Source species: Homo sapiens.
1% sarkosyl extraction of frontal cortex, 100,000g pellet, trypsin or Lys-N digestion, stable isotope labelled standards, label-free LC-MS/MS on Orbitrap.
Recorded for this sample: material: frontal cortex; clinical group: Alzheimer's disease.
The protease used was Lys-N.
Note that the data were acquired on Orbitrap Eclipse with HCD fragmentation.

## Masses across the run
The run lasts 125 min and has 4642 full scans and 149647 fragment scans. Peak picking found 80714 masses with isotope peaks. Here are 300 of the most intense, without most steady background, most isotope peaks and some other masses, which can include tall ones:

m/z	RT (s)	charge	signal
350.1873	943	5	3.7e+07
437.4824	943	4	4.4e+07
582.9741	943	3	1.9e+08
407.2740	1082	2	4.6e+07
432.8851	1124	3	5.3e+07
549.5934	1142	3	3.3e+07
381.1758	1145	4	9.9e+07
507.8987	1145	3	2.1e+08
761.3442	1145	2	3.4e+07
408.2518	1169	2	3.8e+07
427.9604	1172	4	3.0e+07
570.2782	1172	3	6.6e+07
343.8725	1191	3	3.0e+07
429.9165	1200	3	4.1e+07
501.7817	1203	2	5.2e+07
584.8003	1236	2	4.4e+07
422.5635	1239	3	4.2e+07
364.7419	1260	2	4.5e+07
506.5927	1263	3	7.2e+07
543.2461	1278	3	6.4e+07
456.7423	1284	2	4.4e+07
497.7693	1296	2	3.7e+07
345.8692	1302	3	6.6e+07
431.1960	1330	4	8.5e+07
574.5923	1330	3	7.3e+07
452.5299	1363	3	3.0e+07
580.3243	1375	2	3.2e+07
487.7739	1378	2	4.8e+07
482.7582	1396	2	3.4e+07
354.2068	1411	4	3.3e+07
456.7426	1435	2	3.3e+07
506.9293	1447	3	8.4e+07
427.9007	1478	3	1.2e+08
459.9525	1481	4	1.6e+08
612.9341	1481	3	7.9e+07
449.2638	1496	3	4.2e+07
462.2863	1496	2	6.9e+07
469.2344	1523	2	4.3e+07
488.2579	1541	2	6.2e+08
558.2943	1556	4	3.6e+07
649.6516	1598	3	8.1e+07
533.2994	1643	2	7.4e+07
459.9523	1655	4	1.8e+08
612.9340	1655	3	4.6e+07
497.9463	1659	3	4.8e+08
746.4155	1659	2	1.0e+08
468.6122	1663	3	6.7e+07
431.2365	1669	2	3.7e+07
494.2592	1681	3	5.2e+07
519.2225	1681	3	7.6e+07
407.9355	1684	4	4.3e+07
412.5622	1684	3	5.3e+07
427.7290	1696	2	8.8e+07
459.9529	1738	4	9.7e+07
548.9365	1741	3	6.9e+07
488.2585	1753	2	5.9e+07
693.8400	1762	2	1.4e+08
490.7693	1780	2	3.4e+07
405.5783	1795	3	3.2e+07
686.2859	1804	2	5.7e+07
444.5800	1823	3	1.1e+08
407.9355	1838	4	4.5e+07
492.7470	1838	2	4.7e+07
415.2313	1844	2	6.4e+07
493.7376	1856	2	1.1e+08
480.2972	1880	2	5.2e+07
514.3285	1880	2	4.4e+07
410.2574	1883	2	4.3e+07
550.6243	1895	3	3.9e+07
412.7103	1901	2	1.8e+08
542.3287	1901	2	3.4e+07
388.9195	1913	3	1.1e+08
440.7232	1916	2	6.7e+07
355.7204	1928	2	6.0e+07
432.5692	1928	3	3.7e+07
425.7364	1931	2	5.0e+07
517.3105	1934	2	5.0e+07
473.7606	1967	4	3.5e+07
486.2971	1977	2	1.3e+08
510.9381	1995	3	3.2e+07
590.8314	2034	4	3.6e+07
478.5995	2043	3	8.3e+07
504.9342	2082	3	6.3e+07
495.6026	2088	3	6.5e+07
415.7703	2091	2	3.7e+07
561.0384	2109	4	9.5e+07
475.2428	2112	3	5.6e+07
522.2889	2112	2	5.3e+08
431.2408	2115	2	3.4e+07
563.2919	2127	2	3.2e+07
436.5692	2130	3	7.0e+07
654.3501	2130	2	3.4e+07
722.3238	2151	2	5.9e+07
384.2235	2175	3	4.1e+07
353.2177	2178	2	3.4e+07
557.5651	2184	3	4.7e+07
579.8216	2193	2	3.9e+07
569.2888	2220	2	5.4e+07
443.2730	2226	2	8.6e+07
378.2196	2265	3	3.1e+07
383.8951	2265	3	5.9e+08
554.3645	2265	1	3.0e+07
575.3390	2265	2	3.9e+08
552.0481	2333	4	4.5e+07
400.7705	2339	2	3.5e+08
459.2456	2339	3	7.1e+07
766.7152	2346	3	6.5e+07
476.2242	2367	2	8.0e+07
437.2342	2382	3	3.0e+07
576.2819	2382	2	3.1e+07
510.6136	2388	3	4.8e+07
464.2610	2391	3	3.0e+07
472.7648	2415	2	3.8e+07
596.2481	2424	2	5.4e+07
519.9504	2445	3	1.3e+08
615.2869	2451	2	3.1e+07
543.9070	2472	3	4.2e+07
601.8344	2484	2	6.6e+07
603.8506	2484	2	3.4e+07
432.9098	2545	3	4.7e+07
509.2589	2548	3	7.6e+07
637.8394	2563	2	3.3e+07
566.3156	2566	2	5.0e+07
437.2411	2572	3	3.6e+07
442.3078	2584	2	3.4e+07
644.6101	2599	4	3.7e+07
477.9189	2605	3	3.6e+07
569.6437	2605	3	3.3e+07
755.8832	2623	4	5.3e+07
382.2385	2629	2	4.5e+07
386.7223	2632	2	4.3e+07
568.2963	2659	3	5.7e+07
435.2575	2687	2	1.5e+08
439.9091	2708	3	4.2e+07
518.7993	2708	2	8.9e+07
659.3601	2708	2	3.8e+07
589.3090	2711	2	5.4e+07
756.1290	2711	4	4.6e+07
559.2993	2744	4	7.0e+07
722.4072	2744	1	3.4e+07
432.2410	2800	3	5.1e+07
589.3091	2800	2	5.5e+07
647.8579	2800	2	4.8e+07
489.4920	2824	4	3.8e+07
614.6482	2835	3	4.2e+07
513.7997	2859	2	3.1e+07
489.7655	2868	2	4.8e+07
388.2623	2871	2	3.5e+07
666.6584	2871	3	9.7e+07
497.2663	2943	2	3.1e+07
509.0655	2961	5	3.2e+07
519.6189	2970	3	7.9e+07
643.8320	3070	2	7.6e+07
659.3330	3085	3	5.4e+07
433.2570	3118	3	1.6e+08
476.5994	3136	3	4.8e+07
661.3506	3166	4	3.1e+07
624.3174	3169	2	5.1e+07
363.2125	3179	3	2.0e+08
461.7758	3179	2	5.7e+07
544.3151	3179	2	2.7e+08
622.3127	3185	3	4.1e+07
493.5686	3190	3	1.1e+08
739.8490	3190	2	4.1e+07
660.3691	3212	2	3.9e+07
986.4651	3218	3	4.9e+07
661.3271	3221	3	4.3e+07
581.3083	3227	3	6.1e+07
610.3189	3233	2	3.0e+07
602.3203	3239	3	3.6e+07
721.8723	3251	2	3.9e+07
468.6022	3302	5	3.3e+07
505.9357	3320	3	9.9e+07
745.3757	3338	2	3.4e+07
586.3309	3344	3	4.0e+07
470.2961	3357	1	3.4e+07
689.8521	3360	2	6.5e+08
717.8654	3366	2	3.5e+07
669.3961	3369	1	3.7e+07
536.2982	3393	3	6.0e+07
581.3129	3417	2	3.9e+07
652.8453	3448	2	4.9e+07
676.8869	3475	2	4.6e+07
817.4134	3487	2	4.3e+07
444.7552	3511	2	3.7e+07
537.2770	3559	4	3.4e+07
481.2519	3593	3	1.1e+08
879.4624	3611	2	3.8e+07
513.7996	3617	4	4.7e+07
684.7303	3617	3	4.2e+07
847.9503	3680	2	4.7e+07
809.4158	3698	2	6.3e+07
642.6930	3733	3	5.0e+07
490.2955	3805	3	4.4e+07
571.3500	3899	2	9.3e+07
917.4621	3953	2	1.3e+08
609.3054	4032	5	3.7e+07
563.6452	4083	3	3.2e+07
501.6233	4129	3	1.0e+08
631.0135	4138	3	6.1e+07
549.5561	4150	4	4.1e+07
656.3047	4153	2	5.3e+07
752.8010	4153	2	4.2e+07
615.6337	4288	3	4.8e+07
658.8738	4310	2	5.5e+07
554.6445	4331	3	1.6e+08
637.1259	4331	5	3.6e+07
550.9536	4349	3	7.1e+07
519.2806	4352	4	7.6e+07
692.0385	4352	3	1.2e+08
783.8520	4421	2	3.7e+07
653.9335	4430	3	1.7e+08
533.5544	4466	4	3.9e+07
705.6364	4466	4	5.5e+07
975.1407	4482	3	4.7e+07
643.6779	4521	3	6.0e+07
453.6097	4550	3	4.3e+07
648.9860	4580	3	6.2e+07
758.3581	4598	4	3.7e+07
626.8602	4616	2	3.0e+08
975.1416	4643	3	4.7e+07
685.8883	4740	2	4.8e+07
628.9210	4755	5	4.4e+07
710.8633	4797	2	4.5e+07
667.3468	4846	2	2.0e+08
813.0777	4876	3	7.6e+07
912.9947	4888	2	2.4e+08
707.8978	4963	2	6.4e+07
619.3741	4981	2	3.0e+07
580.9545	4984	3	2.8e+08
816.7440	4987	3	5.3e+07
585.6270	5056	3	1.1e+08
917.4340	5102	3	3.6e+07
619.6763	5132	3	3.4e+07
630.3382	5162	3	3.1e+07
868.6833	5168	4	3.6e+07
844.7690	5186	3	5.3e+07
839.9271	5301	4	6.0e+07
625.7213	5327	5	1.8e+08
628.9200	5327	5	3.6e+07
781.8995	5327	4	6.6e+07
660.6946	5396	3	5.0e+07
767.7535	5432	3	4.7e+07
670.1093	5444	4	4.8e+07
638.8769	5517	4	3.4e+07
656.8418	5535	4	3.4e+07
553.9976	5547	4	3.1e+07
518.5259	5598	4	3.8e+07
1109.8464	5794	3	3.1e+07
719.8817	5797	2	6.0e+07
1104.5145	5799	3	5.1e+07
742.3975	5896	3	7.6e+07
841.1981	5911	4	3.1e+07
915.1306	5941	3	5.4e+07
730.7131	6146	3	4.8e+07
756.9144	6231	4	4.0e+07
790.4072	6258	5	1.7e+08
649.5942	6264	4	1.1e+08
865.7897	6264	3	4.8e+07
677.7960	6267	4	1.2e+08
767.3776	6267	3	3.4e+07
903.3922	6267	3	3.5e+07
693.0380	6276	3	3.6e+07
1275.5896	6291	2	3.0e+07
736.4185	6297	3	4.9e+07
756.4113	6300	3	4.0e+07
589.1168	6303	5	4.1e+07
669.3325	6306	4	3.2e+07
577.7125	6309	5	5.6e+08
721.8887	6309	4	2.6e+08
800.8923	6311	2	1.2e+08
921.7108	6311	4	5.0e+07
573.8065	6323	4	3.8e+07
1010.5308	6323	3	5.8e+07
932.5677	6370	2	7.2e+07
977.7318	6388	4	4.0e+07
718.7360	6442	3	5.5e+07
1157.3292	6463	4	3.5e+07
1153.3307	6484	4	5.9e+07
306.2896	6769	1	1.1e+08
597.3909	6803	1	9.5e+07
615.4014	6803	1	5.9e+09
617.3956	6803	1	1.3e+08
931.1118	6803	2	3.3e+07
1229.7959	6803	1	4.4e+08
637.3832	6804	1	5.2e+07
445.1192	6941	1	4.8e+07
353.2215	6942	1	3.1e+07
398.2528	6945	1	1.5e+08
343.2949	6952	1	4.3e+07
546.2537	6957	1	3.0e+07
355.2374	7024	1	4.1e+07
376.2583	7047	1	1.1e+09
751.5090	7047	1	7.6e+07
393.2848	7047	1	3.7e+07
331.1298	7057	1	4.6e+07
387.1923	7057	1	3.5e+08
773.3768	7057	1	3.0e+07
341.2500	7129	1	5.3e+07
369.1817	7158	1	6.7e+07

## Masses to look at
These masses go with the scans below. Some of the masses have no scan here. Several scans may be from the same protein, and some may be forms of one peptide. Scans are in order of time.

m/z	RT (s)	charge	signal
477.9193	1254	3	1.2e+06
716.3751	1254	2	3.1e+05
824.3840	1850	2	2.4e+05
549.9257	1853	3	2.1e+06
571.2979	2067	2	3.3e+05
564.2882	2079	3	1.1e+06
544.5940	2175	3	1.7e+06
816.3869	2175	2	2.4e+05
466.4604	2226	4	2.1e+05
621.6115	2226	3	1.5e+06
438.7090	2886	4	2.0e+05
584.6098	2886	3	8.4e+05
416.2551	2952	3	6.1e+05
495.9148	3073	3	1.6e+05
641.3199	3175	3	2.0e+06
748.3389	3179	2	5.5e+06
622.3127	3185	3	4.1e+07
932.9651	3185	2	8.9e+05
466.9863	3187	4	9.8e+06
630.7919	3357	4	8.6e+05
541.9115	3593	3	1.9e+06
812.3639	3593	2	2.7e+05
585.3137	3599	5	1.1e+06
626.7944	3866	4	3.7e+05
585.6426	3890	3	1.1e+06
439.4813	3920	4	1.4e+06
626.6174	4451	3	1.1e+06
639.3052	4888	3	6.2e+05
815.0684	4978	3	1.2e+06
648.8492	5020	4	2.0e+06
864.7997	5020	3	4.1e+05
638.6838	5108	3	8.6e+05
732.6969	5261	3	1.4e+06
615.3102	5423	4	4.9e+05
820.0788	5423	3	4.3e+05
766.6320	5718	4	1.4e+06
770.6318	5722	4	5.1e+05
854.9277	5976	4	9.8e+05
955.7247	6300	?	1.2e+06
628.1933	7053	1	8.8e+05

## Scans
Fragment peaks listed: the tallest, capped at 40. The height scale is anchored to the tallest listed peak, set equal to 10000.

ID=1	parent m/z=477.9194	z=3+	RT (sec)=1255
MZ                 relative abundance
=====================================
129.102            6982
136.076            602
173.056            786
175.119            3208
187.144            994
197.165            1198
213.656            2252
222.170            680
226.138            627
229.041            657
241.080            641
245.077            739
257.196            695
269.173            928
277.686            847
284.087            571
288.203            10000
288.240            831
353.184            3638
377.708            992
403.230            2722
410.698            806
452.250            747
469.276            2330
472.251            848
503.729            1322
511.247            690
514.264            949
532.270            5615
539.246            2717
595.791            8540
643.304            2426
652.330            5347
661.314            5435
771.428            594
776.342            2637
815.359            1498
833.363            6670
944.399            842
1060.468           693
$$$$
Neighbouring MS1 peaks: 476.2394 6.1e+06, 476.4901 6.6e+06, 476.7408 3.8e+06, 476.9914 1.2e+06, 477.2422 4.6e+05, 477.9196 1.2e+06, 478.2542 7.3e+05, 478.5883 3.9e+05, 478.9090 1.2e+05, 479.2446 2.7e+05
Candidate peptides:
  KKTIQGDEEDLR, probability 99%
Fragment matches:
y1	175.119
y2	288.203
y3	403.230
y4	532.270
y5	661.314
y6	776.342
y7	833.363
y11++	652.330
b2	257.196
b2++	129.102
b7	771.428
y4-H2O	514.264
y5-H2O	643.304
y7-H2O	815.359
y8-NH3	944.399
b7-NH3++	377.708
GD internal	173.056
DE internal	245.077

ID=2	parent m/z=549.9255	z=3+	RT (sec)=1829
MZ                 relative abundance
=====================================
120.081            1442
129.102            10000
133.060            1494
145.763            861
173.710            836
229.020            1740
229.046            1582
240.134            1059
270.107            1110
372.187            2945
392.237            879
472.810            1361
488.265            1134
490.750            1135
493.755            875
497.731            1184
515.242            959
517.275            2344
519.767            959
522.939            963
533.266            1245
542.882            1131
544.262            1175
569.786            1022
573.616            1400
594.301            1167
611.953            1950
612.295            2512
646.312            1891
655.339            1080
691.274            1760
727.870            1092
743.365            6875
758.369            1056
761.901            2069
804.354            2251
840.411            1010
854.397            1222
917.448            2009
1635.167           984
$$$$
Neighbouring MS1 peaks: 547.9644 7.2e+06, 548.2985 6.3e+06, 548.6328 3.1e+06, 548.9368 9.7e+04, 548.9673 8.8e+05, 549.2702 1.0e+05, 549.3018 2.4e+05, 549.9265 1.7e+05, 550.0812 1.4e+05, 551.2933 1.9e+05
Candidate peptides:
  KM(+15.99)NEDGLTPEQRVD, probability 90%
Fragment matches:
y4	517.275
y5	646.312
y6	743.365
y6++	372.187
b6	691.274
b7	804.354
precursor-NH3+++	544.262

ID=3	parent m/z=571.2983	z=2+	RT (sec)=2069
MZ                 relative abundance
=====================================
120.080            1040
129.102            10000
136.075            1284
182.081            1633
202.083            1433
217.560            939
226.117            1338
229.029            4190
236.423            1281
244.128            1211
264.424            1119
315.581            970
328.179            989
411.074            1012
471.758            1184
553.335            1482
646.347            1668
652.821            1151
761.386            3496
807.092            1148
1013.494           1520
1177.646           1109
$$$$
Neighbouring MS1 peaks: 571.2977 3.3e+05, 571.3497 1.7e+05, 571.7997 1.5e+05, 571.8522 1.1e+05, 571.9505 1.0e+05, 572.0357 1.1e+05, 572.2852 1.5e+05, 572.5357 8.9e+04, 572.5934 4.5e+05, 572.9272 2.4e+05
Candidate peptides:
  KAFEAVDKAY, probability 90%
Fragment matches:
y1	182.081
y9	1013.494
b6	646.347
b7	761.386
b9-H2O++	471.758
F immonium	120.080
Y immonium	136.075

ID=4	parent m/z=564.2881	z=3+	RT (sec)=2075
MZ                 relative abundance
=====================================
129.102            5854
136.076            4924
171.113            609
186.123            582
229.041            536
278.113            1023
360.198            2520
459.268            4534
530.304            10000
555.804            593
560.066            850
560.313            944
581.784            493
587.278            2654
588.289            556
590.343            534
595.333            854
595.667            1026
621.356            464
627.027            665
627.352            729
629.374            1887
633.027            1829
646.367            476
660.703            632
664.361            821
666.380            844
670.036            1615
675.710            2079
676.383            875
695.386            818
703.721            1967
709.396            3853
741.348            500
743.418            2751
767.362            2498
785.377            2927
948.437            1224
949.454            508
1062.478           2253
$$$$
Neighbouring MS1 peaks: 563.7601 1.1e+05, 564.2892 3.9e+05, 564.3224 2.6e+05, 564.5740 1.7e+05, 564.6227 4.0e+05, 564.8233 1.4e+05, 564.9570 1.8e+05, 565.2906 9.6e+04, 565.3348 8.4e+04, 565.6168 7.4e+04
Candidate peptides:
  KSQGGEPTYNVAVGRAG, probability 90%
Fragment matches:
y4	360.198
y5	459.268
y6	530.304
y7	629.374
y8	743.418
b6	587.278
b8	785.377
b9	948.437
b10	1062.478
b8-H2O	767.362
VA internal	171.113
YN internal	278.113
Y immonium	136.076

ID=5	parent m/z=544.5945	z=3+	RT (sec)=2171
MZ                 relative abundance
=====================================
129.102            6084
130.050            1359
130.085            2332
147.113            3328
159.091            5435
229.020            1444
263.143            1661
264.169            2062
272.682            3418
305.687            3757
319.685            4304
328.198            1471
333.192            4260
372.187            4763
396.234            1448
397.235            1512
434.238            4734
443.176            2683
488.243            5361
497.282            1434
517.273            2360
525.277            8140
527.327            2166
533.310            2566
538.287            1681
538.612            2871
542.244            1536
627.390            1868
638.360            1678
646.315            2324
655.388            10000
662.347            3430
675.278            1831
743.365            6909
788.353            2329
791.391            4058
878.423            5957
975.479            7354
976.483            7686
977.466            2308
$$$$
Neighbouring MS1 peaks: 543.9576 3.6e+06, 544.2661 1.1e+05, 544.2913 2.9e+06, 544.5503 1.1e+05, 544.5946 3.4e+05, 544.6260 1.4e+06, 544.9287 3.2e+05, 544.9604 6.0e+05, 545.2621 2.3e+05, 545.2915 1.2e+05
Against scan 2, this peptide measures about 15.99 Da lighter. Shared peaks include that scan's y4, y5, y6 and y6++. Moved by the same mass: scan 2's b6 to 675.278, b7 to 788.353.
Candidate peptides:
  KMNEDGLTPEQRVD, probability 90%
Fragment matches:
y4	517.273
y5	646.315
y6	743.365
y6++	372.187
b6	675.278
b7	788.353
Likely interfering peptide: KRELQPSEEVTWK (3+), giving y1 147.113, y2 333.192, y3 434.238, b4 527.327, y4 533.310, b5 655.388, y5 662.347, y6 791.391, y7 878.423, y8 975.479

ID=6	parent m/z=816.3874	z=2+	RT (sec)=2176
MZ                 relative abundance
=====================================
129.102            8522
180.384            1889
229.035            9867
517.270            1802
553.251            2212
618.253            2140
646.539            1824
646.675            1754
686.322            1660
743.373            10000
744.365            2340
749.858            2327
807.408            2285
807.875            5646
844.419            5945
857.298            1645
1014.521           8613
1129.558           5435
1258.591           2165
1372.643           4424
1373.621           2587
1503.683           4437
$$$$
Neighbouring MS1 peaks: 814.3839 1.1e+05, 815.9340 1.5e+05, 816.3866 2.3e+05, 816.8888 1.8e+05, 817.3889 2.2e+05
Candidate peptides:
  KMNEDGLTPEQRVD, probability 99%
Fragment matches:
y4	517.270
y6	743.373
y7	844.419
y9	1014.521
y10	1129.558
y11	1258.591
y12	1372.643
y13	1503.683
b5	618.253
b13++	749.858
precursor-NH3++	807.875

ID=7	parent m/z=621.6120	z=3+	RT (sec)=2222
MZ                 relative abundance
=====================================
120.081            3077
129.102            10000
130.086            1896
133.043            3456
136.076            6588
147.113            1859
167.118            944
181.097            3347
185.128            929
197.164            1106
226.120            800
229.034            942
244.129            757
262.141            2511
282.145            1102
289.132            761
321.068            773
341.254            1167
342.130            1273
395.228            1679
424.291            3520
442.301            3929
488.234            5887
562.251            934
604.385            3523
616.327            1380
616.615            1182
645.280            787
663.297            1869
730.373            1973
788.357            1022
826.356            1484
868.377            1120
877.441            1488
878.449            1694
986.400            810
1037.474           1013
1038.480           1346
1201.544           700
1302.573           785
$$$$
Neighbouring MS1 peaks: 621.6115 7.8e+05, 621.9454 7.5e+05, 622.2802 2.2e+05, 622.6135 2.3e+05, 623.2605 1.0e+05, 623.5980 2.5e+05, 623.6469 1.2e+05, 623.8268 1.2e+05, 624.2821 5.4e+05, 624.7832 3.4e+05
Candidate peptides:
  KC(+57.02)C(+57.02)LTYC(+57.02)FNKPEDK, probability 99%
Fragment matches:
y1	147.113
y2	262.141
y4	488.234
y5	616.327
y6	730.373
y7	877.441
y8	1037.474
b2	289.132
b4	562.251
b5	663.297
b6	826.356
b7	986.400
y1-H2O	129.102
y1-NH3	130.086
y2-H2O	244.129
b5-H2O	645.280
C(+57.02)C(+57.02) internal	321.068
PED internal	342.130
F immonium	120.081
C(cam) immonium	133.043
Y immonium	136.076

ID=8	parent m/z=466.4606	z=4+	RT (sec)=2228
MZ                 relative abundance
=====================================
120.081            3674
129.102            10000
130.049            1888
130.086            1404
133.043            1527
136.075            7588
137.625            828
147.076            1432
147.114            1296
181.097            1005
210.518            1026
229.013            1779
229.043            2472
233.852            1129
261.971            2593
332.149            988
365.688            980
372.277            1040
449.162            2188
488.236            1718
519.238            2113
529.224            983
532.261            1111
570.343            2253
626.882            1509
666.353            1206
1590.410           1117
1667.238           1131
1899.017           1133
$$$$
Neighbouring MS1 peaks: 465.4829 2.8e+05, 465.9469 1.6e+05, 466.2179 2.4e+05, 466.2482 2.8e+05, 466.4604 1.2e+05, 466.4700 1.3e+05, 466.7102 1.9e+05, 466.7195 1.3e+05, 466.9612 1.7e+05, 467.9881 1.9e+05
Candidate peptides:
  KC(+57.02)C(+57.02)LTYC(+57.02)FNKPEDK, probability 90%
Fragment matches:
y1	147.114
y4	488.236
y6++	365.688
y8++	519.238
b3	449.162
b5++	332.149
y1-H2O	129.102
y1-NH3	130.086
F immonium	120.081
C(cam) immonium	133.043
Y immonium	136.075

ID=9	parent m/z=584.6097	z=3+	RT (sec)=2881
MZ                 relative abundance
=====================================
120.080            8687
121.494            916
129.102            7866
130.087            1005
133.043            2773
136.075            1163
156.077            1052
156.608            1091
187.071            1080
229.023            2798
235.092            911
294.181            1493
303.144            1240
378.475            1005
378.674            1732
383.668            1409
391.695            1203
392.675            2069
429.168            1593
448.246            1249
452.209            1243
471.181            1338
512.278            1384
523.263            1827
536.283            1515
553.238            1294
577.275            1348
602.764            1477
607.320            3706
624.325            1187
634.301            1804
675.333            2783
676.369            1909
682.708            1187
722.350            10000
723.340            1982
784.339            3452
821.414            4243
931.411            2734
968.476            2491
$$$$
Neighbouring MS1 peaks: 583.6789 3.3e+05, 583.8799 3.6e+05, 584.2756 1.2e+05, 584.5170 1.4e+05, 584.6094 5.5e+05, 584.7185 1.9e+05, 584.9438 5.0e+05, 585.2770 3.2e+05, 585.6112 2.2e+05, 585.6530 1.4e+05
Candidate peptides:
  KHDAATC(+57.02)FVDAGNAFK, probability 90%
Fragment matches:
y2	294.181
y5	536.283
y6	607.320
y7	722.350
y8	821.414
y9	968.476
b5	523.263
b7	784.339
b7++	392.675
b8	931.411
y1-H2O	129.102
y1-NH3	130.087
b7-H2O++	383.668
DA internal	187.071
F immonium	120.080
C(cam) immonium	133.043

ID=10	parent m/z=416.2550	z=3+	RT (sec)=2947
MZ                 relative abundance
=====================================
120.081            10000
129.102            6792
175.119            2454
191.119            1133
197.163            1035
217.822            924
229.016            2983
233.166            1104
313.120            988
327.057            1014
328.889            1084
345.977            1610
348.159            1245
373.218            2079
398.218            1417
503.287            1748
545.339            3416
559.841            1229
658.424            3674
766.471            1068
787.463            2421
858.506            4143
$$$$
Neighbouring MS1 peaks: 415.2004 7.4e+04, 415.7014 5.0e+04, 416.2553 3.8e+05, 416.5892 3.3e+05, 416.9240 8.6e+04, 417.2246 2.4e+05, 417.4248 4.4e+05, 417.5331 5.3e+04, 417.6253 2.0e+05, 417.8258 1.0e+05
Candidate peptides:
  KLFAELEIKR, probability 99%
Fragment matches:
y1	175.119
y4	545.339
y5	658.424
y6	787.463
y7	858.506
y8++	503.287
y9++	559.841
F immonium	120.081

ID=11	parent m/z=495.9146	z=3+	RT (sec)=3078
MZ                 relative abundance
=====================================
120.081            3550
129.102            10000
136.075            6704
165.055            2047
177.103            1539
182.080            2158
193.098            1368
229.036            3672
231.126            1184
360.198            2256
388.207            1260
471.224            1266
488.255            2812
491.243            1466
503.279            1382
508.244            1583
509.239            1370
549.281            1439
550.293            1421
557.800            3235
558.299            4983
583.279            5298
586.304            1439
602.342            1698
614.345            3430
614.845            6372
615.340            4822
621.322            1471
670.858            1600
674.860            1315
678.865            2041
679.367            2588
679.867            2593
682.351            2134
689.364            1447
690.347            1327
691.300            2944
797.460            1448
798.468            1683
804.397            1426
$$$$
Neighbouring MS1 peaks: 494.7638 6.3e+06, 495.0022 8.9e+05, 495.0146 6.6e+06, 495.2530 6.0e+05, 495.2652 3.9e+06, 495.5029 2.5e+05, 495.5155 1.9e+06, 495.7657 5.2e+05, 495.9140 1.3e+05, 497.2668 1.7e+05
Candidate peptides:
  KEGNFDIVSGTRY, probability 90%
Fragment matches:
y1	182.080
y5	583.279
y6	682.351
b6	691.300
b7	804.397
F immonium	120.081
Y immonium	136.075
Likely interfering peptide: KYESLELC(+57.02)RPVLQQGR (4+), giving y3 360.198, y4 488.255, b5 621.322, y7 797.460

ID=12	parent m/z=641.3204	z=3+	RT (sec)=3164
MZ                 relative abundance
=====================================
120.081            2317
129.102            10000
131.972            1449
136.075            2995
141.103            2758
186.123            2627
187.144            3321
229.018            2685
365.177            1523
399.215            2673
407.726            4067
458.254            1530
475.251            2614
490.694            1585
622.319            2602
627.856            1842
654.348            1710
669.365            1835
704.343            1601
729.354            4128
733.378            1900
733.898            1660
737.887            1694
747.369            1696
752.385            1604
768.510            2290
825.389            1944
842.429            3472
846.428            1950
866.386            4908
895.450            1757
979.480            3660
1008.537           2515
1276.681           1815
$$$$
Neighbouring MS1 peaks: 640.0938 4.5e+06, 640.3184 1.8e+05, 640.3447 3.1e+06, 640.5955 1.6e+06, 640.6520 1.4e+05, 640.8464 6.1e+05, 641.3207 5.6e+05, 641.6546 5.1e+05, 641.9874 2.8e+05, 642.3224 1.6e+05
Candidate peptides:
  KNKDDQITLDEFK(+57.02)EAA, probability 20%
  KNKDDQITLDEFKE(+57.02)AA, probability 20%
Fragment matches for the leading candidate:
y4	475.251
y5	622.319
y7	866.386
y8	979.480
b3++	186.123
b6	729.354
b6++	365.177
b7	842.429
F immonium	120.081

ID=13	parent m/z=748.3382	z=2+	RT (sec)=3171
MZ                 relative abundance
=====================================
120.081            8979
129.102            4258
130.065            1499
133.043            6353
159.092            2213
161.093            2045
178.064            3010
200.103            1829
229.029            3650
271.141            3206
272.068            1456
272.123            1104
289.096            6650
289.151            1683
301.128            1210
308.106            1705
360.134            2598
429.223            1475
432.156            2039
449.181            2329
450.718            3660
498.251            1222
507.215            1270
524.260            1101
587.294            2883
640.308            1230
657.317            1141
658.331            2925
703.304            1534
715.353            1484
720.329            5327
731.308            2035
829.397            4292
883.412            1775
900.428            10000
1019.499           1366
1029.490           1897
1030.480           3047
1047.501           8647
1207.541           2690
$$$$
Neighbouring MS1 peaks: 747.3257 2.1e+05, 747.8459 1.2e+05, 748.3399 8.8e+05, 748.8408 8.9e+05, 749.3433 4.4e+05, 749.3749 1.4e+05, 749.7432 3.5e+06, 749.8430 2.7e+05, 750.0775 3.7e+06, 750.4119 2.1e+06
Candidate peptides:
  KNWSAAGNAFC(+57.02)QAA, probability 99%
Fragment matches:
y2	161.093
y3	289.151
y4	449.181
b3	429.223
b5	587.294
b6	658.331
b7	715.353
b8	829.397
b9	900.428
b9++	450.718
b10	1047.501
b10++	524.260
b11	1207.541
y3-H2O	271.141
y3-NH3	272.123
y4-NH3	432.156
b4-H2O	498.251
b9-NH3	883.412
b10-H2O	1029.490
b10-NH3	1030.480
a10	1019.499
QA internal	200.103
C(+57.02)Q internal	289.096
NW internal	301.128
FC(+57.02) internal	308.106
C(+57.02)QA internal	360.134
F immonium	120.081
C(cam) immonium	133.043
W immonium	159.092

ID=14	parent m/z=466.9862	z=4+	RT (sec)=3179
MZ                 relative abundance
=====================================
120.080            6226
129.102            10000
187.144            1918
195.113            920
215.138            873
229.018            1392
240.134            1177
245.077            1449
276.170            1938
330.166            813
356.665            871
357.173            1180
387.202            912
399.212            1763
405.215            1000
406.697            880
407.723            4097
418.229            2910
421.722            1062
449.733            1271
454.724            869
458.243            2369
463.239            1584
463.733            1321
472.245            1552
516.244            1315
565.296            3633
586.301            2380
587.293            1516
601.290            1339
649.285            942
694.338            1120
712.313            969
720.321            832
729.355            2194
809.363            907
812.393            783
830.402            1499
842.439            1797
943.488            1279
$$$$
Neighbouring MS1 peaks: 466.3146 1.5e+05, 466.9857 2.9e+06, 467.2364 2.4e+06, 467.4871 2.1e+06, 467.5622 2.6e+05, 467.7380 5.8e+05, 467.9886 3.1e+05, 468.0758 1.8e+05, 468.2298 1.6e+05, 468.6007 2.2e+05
Candidate peptides:
  KNKDDQITLDEFKEAA, probability 99%
Fragment matches:
y4	418.229
y5	565.296
y6	694.338
y7	809.363
b5	601.290
b6	729.355
b7	842.439
b7++	421.722
b8	943.488
b8++	472.245
b10++	586.301
b6-NH3	712.313
b6-NH3++	356.665
b8-H2O++	463.239
b8-NH3++	463.733
IT-CO internal	187.144
IT internal	215.138
DE internal	245.077
FK internal	276.170
TLD internal	330.166
EFK-H2O internal	387.202
EFK internal	405.215
F immonium	120.080

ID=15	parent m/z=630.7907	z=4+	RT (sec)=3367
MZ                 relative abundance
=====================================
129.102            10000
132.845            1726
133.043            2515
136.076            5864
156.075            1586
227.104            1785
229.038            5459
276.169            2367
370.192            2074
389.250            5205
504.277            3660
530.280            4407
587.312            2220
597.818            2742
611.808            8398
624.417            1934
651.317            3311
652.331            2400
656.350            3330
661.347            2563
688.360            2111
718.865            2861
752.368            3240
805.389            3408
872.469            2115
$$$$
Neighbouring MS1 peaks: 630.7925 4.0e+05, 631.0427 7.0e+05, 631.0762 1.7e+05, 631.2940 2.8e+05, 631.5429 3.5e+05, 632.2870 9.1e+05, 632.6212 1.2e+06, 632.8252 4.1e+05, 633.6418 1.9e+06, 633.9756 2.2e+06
Candidate peptides:
  KC(+57.02)SVIRDSLYVDGDC(+57.02)TM(+15.99)DIRT, probability 90%
Fragment matches:
y2	276.169
y3	389.250
y4	504.277
y5	651.317
y6	752.368
b9++	530.280
b10++	611.808
b11++	661.347
b12++	718.865
y5-CH4SO	587.312
y6-CH4SO	688.360
C(cam) immonium	133.043
Y immonium	136.076

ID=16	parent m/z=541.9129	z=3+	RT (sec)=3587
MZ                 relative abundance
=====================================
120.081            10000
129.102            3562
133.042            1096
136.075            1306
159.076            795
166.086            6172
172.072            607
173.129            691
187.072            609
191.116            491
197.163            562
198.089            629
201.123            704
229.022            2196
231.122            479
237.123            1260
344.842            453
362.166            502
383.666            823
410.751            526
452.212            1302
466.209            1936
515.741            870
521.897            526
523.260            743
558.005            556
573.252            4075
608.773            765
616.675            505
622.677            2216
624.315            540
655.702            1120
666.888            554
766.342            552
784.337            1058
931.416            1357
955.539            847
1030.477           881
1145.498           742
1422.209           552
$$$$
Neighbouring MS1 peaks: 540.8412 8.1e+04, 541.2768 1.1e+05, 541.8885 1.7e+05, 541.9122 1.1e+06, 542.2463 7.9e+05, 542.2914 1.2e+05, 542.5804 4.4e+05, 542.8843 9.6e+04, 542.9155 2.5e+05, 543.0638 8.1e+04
Against scan 9, this peptide measures about 128.09 Da lighter. Recurring here: that scan's b5, b7 and b8. Shifted by that mass: scan 9's y2 to 166.086 (y1 here).
Candidate peptides:
  KHDAATC(+57.02)FVDAGNAF, probability 99%
Fragment matches:
y1	166.086
y2	237.123
b5	523.260
b6	624.315
b7	784.337
b8	931.416
b8++	466.209
b9	1030.477
b9++	515.741
b10	1145.498
b10++	573.252
b11++	608.773
b7-H2O	766.342
b7-H2O++	383.666
DA-CO internal	159.076
GN internal	172.072
DA internal	187.072
F immonium	120.081
C(cam) immonium	133.042

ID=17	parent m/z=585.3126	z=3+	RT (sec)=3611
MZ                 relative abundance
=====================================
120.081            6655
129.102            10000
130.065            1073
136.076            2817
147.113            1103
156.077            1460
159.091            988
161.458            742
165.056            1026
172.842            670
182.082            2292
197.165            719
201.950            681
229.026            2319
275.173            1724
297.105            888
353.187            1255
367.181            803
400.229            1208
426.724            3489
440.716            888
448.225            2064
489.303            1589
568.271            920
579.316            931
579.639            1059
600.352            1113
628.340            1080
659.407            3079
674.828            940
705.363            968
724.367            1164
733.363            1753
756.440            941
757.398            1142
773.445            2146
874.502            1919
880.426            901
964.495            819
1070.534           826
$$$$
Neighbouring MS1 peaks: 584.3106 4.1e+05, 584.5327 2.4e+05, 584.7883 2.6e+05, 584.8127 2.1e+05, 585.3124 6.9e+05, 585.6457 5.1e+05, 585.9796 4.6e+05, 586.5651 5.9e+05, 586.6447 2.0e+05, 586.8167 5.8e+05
Candidate peptides:
  KDREGFFTNGLTLGAK, probability 99%
Fragment matches:
y1	147.113
y3	275.173
y5	489.303
y7	659.407
y8	773.445
y9	874.502
b3	400.229
b6	733.363
b6++	367.181
b7	880.426
b7++	440.716
y1-H2O	129.102
b10-NH3++	568.271
b12-H2O++	674.828
a6	705.363
precursor-H2O+++	579.316
precursor-NH3+++	579.639
F immonium	120.081

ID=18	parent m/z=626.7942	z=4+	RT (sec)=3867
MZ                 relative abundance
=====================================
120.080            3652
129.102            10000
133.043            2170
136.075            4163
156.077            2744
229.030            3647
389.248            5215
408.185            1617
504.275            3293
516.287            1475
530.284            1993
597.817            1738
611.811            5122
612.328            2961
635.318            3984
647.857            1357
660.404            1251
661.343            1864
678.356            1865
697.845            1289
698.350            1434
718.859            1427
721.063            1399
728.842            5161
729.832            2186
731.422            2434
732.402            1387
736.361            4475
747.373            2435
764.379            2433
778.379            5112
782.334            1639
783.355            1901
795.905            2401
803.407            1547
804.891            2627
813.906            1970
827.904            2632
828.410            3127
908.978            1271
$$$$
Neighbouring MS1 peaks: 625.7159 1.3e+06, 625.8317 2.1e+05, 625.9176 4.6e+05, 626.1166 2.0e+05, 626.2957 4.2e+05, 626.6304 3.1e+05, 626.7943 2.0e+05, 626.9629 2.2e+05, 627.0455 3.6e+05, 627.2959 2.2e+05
Against scan 15, this peptide measures about 15.99 Da lighter. Shared peaks include that scan's b9++, b10++, b11++, b12++, y3 and y4. Shifted by that mass: that scan's y5 to 635.318.
Candidate peptides:
  KC(+57.02)SVIRDSLYVDGDC(+57.02)TMDIRT, probability 99%
Fragment matches:
y3	389.248
y4	504.275
y5	635.318
y6	736.361
b9++	530.284
b10++	611.811
b11++	661.343
b12++	718.859
b13++	747.373
b14++	804.891
C(cam) immonium	133.043
Y immonium	136.075

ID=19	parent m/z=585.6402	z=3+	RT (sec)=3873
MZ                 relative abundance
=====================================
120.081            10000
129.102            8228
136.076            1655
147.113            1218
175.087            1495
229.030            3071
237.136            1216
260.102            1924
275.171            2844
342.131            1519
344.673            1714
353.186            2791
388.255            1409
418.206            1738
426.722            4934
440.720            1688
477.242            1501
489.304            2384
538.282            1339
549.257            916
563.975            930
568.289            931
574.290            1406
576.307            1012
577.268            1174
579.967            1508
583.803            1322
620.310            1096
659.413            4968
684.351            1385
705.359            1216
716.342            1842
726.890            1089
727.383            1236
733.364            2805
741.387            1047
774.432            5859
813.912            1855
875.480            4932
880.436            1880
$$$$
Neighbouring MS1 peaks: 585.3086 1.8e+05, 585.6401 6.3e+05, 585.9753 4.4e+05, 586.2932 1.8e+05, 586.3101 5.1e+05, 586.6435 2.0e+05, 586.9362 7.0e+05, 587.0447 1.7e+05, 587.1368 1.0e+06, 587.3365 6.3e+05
Compared with scan 17, the neutral mass is about 0.98 Da heavier. Recurring here: that scan's b6, b7, b7++, y1, y3, y5 and y7. Moved by the same mass: that scan's y8 to 774.432, y9 to 875.480.
Candidate peptides:
  KDREGFFTN(+0.98)GLTLGAK, probability 99%
Fragment matches:
y1	147.113
y3	275.171
y4	388.255
y5	489.304
y7	659.413
y8	774.432
y9	875.480
y15++	813.912
b6	733.364
b7	880.436
b7++	440.720
b10++	577.268
y1-H2O	129.102
y11-H2O++	576.307
b5-H2O	568.289
b6-NH3	716.342
precursor-NH3+++	579.967
F immonium	120.081

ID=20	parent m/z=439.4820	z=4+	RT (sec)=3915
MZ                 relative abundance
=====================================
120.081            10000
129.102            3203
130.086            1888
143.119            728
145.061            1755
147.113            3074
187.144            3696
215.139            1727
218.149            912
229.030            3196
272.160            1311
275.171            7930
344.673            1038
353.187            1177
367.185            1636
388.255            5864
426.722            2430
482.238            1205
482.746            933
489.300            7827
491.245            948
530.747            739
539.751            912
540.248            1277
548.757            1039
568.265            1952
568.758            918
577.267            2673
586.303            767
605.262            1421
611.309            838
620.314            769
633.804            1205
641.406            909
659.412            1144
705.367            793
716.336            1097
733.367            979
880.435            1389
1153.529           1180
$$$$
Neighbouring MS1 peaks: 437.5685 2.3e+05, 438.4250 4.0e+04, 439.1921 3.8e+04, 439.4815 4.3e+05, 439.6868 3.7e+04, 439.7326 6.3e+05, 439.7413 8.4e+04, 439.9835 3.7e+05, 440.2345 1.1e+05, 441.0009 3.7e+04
The same neutral mass as scan 19, at another charge. Recurring here: that scan's b6, b7, b10++, y1, y3, y4, y5 and y7.
Candidate peptides:
  KDREGFFTN(+0.98)GLTLGAK, probability 98%
Fragment matches:
y1	147.113
y2	218.149
y3	275.171
y4	388.255
y5	489.300
y7	659.412
b5	586.303
b6	733.367
b6++	367.185
b7	880.435
b8++	491.245
b9++	548.757
b10	1153.529
b10++	577.267
b11++	633.804
y1-H2O	129.102
y1-NH3	130.086
y7-H2O	641.406
b6-NH3	716.336
b8-H2O++	482.238
b9-H2O++	539.751
b9-NH3++	540.248
b10-H2O++	568.265
b10-NH3++	568.758
a6	705.367
LT-CO internal	187.144
LT internal	215.139
GLT internal	272.160
F immonium	120.081

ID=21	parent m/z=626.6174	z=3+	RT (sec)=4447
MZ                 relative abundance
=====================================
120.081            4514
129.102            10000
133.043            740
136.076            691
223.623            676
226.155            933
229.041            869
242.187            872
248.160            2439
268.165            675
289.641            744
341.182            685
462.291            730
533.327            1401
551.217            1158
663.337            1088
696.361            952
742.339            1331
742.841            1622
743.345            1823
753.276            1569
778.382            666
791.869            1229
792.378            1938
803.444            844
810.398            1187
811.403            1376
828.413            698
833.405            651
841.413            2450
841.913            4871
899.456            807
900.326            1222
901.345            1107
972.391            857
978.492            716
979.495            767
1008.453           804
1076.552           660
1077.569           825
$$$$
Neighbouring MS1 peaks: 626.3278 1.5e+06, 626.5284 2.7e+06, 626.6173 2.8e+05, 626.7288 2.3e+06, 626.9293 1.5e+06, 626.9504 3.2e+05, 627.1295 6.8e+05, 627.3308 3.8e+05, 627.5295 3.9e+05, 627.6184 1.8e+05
Candidate peptides:
  KYEELFPAFSDSREC(+57.02), probability 90%
Fragment matches:
y4	551.217
y6	753.276
b5	663.337
b6	810.398
b8	978.492
b6-H2O	792.378
F immonium	120.081
C(cam) immonium	133.043
Y immonium	136.076
b8 13C	979.495

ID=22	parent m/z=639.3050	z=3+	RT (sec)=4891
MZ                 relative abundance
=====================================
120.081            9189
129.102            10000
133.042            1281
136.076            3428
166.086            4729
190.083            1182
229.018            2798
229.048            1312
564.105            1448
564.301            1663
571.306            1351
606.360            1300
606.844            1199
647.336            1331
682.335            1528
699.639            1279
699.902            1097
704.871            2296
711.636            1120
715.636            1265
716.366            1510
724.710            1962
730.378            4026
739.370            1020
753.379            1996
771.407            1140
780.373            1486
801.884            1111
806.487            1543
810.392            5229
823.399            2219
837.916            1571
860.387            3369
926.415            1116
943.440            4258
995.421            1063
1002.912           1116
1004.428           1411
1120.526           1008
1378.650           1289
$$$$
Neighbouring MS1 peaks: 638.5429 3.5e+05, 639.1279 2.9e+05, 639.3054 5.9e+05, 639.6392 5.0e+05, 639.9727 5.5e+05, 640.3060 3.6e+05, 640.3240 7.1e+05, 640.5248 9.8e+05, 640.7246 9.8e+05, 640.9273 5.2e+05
Candidate peptides:
  KIEEAC(+57.02)EIYARAANMF, probability 99%
Fragment matches:
y1	166.086
y7	780.373
y8	943.440
b5	571.306
b7	860.387
b11++	682.335
b13++	753.379
b14++	810.392
y8-NH3	926.415
b14-NH3++	801.884
F immonium	120.081
C(cam) immonium	133.042
Y immonium	136.076

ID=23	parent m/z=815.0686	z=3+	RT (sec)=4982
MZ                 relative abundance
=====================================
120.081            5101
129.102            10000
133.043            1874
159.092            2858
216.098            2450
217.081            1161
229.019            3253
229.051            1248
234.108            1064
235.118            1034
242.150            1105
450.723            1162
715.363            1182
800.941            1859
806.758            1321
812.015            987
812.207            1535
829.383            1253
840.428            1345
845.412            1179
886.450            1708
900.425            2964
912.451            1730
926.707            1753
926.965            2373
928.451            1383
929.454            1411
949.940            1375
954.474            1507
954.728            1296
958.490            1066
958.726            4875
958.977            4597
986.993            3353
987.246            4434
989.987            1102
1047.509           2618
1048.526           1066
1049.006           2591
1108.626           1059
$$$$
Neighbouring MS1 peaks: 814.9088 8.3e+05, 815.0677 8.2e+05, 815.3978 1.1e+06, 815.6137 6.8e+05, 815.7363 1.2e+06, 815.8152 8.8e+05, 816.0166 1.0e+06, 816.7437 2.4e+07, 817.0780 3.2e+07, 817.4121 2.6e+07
Against scan 13, the neutral mass is about 947.52 Da heavier. Shared peaks include that scan's b7, b8, b9, b9++ and b10. Moved by the same mass: scan 13's y2 to 1108.626 (y10 here).
Candidate peptides:
  KNWSAAGNAFC(+57.02)QAAQLHLQLQS, probability 90%
Fragment matches:
y2	234.108
y10	1108.626
b7	715.363
b8	829.383
b9	900.425
b9++	450.723
b10	1047.509
b17++	928.451
b19++	1049.006
y2-H2O	216.098
y2-NH3	217.081
F immonium	120.081
C(cam) immonium	133.043
W immonium	159.092

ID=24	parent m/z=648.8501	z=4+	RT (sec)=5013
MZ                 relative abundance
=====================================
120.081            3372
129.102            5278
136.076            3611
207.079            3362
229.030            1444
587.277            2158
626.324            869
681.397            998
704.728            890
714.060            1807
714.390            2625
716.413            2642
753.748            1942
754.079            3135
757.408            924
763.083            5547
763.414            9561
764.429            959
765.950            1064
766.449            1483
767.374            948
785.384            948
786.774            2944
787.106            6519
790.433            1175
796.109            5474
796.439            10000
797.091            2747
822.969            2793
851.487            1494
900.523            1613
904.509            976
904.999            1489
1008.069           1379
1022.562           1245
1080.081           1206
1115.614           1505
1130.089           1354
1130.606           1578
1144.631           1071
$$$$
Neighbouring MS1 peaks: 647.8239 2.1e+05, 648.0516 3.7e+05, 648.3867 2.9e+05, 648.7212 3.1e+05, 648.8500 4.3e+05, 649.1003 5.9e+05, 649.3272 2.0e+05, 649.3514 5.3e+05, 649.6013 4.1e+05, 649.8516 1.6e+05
Candidate peptides:
  KSQGGEPTYNVAVGRAGRVLVFVMG, probability 90%
Fragment matches:
y2	207.079
y7	764.429
y14++	716.413
y15++	765.950
y16++	822.969
y17++	904.509
b6	587.277
b8	785.384
b21+++	714.060
b22+++	763.083
b23+++	796.109
b8-H2O	767.374
F immonium	120.081
Y immonium	136.076
b21+++ 13C	714.390
b22+++ 13C	763.414
y15++ 13C	766.449
b23+++ 13C	796.439

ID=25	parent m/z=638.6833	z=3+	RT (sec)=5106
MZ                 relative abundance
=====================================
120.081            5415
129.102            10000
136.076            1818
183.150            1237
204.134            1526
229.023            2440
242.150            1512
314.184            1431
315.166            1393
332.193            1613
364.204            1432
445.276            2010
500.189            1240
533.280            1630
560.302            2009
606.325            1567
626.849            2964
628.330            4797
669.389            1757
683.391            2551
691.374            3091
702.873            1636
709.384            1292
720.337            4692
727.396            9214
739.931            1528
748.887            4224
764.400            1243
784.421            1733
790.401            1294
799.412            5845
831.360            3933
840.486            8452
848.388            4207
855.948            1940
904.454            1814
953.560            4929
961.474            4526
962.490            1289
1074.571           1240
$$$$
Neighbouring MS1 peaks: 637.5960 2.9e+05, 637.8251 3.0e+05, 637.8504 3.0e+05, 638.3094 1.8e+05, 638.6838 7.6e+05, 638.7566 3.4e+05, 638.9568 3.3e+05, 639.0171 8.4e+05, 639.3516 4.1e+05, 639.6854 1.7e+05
Candidate peptides: no reliable match

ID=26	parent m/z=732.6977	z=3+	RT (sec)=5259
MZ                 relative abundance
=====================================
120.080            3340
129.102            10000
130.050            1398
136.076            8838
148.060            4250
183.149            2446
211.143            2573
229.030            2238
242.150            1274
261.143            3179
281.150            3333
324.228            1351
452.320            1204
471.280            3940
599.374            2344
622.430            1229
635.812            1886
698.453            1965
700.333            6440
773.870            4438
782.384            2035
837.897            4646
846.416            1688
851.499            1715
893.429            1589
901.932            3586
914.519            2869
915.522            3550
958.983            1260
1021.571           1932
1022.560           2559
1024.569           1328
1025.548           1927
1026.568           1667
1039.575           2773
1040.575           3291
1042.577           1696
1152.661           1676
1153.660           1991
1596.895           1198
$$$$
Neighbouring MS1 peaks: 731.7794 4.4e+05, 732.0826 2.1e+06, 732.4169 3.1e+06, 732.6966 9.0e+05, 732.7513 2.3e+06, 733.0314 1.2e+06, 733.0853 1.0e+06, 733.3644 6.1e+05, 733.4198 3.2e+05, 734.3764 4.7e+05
Candidate peptides:
  KDC(+57.02)PSGRLNLEEFQQLYV, probability 90%
Fragment matches:
y2	281.150
b11++	635.812
b12++	700.333
b13++	773.870
b14++	837.897
b15++	901.932
b15-NH3++	893.429
F immonium	120.080
Y immonium	136.076
Likely interfering peptide: KIGPILDNSTLQSEVKPILE (3+), giving y1 148.060, y2 261.143, y4 471.280, y5 599.374, b6 622.430, b8 851.499, y8 914.519, b10 1039.575, y9 1042.577, b11 1152.661

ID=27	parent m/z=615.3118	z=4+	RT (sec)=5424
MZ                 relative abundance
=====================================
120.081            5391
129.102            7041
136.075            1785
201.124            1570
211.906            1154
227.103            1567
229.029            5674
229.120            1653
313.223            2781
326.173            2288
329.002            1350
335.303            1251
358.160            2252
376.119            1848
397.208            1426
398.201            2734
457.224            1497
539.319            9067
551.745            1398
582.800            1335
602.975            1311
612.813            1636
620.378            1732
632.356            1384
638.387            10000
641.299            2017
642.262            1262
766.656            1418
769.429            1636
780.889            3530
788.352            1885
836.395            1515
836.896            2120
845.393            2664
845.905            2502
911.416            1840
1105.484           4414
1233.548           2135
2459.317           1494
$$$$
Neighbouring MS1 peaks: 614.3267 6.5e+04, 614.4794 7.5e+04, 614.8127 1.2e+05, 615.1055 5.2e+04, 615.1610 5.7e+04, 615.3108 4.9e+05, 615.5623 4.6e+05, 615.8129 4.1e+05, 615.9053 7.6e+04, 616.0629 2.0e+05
Candidate peptides:
  KLAPEVMEDLVKSTEFNEHEL, probability 90%
Fragment matches:
y3	398.201
y5	641.299
y6	788.352
y9	1105.484
y13++	780.889
y14++	845.393
b3	313.223
b5	539.319
b6	638.387
b7	769.429
y14-H2O++	836.395
y14-NH3++	836.896
b6-H2O	620.378
EV-CO internal	201.124
PE internal	227.103
EV internal	229.120
PEV internal	326.173
EDL internal	358.160
MED internal	376.119
APEV internal	397.208
F immonium	120.081

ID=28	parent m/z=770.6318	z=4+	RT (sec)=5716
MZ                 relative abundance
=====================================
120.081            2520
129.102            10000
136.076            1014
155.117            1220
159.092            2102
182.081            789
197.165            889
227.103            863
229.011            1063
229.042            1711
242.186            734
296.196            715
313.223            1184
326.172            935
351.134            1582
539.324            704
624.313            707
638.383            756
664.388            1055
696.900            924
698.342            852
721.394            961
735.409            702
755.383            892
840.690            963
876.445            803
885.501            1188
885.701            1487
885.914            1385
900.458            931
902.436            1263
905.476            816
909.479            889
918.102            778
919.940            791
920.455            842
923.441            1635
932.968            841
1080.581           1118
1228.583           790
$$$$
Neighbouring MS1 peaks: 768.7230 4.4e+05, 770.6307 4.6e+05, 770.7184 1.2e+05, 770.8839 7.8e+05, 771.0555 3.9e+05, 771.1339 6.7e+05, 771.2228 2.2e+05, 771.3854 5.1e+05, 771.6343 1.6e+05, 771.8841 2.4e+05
Relative to scan 27, this peptide measures about 621.28 Da heavier. The peaks in common include that scan's b3, b5 and b6.
Candidate peptides:
  KLAPEVM(+15.99)EDLVKSTEFNEHELKQWY, probability 90%
Fragment matches:
y1	182.081
y4	624.313
y14++	919.940
b2	242.186
b3	313.223
b5	539.324
b6	638.383
b3-NH3	296.196
PEV internal	326.172
F immonium	120.081
Y immonium	136.076
W immonium	159.092

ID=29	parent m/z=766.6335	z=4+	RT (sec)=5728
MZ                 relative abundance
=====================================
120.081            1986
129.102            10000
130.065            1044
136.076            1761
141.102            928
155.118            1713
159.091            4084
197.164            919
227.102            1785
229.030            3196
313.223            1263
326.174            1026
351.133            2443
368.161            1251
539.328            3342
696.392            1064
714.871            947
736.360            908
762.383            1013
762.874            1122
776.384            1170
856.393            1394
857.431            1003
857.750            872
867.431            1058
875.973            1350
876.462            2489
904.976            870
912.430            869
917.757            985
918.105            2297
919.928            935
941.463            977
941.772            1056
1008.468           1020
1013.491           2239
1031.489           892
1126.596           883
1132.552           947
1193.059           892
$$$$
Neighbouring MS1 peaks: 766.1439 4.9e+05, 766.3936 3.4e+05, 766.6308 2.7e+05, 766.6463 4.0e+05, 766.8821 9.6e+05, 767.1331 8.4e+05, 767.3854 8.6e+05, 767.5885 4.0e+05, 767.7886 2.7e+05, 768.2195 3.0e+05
Compared with scan 28, this peptide measures about 15.99 Da lighter. The peaks in common include scan 28's b3, b5 and y14++.
Candidate peptides:
  KLAPEVMEDLVKSTEFNEHELKQWY, probability 90%
Fragment matches:
y2	368.161
y8	1132.552
y14++	919.928
y22+++	917.757
y23+++	941.463
b3	313.223
b5	539.328
b9	1013.491
b10	1126.596
b20+++	776.384
precursor-NH3++++	762.383
PEV internal	326.174
F immonium	120.081
Y immonium	136.076
W immonium	159.091

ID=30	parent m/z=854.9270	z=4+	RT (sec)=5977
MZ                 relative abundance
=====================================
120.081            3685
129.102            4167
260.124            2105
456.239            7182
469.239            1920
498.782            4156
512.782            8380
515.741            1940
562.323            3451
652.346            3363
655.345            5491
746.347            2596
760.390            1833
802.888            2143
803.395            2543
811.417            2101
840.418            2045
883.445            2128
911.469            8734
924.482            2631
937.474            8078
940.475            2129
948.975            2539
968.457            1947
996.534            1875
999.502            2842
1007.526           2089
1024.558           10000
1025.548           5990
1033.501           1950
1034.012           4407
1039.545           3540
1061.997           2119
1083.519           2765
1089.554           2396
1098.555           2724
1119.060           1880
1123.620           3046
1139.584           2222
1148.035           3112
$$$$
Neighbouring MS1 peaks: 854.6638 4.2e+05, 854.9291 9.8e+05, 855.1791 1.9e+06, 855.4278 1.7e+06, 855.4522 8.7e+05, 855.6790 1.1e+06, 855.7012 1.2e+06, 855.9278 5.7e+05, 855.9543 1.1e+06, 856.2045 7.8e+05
Candidate peptides:
  KYFRTEISQVTPTGAVM(+15.99)TYAPTSIPM(+15.99)EKTH, probability 40%
Fragment matches:
y13++	746.347
b8	1025.548
b8-H2O	1007.526
F immonium	120.081

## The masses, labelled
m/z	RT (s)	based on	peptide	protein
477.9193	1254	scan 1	KKTIQGDEEDLR	NAPA
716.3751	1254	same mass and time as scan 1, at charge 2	KKTIQGDEEDLR	NAPA
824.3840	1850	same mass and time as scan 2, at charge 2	KM(+15.99)NEDGLTPEQRVD	VSNL1
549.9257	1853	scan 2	KM(+15.99)NEDGLTPEQRVD	VSNL1
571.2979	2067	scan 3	KAFEAVDKAY	DNAJC8
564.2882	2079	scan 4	KSQGGEPTYNVAVGRAG	PFN2
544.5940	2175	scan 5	KMNEDGLTPEQRVD	VSNL1
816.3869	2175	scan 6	KMNEDGLTPEQRVD	VSNL1
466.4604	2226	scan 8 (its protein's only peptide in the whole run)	KC(+57.02)C(+57.02)LTYC(+57.02)FNKPEDK	RPS27A (rests on one peptide)
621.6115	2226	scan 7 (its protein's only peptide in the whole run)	KC(+57.02)C(+57.02)LTYC(+57.02)FNKPEDK	RPS27A (rests on one peptide)
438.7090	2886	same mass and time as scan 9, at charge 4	KHDAATC(+57.02)FVDAGNAFK	NAPA
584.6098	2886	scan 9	KHDAATC(+57.02)FVDAGNAFK	NAPA
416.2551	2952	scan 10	KLFAELEIKR	DNAJC8
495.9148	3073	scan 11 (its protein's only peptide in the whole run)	KEGNFDIVSGTRY	DPM1 (rests on one peptide)
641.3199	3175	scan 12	KNKDDQITLDEFK(+57.02)EAA (only a guess)	VSNL1, if the peptide is right
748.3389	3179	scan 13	KNWSAAGNAFC(+57.02)QAA	NAPA (or a close relative)
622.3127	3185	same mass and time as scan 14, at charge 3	KNKDDQITLDEFKEAA	VSNL1
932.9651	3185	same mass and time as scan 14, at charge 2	KNKDDQITLDEFKEAA	VSNL1
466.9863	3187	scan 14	KNKDDQITLDEFKEAA	VSNL1
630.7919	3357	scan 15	KC(+57.02)SVIRDSLYVDGDC(+57.02)TM(+15.99)DIRT	PFN2
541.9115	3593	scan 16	KHDAATC(+57.02)FVDAGNAF	NAPA
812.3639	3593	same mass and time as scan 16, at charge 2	KHDAATC(+57.02)FVDAGNAF	NAPA
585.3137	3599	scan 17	KDREGFFTNGLTLGAK	PFN2
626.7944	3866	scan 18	KC(+57.02)SVIRDSLYVDGDC(+57.02)TMDIRT	PFN2
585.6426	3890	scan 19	KDREGFFTN(+0.98)GLTLGAK	PFN2
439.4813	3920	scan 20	KDREGFFTN(+0.98)GLTLGAK	PFN2
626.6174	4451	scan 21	KYEELFPAFSDSREC(+57.02)	NAPA
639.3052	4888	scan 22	KIEEAC(+57.02)EIYARAANMF	NAPA
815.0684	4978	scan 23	KNWSAAGNAFC(+57.02)QAAQLHLQLQS	NAPA
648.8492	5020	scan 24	KSQGGEPTYNVAVGRAGRVLVFVMG	PFN2
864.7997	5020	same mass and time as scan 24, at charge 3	KSQGGEPTYNVAVGRAGRVLVFVMG	PFN2
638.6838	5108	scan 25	unlabelled	-
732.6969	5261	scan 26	KDC(+57.02)PSGRLNLEEFQQLYV	VSNL1
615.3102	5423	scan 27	KLAPEVMEDLVKSTEFNEHEL	VSNL1
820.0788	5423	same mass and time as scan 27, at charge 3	KLAPEVMEDLVKSTEFNEHEL	VSNL1
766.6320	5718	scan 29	KLAPEVMEDLVKSTEFNEHELKQWY	VSNL1
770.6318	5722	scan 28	KLAPEVM(+15.99)EDLVKSTEFNEHELKQWY	VSNL1
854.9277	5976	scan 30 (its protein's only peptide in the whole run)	KYFRTEISQVTPTGAVM(+15.99)TYAPTSIPM(+15.99)EKTH (only a guess)	IGSF10, if the peptide is right (rests on one peptide)
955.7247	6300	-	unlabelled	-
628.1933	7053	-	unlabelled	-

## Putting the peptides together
- Scans 1, 9, 13, 16, 21, 22 and 23: 7 peptides of Alpha-soluble NSF attachment protein (NAPA, P54920). These scans cover residues 37-52, 56-93, 227-241 and 284-295 of its 295 residues. 1 of the peptides could also come from a close relative.
- Scans 2, 5, 6, 14, 26, 27, 28 and 29: 5 peptides of Visinin-like protein 1 (VSNL1, P62760). These scans cover residues 7-31, 36-53, 139-152 and 160-175 of its 191 residues. Scan 12 may belong here too.
- Scans 3 and 10: 2 peptides of DnaJ homolog subfamily C member 8 (DNAJC8, O75937). These scans cover residues 98-107 and 168-177 of its 253 residues.
- Scans 4, 15, 17, 18, 19, 20 and 24: 4 peptides of Profilin-2 (PFN2, P35080). These scans cover residues 54-115 of its 140 residues.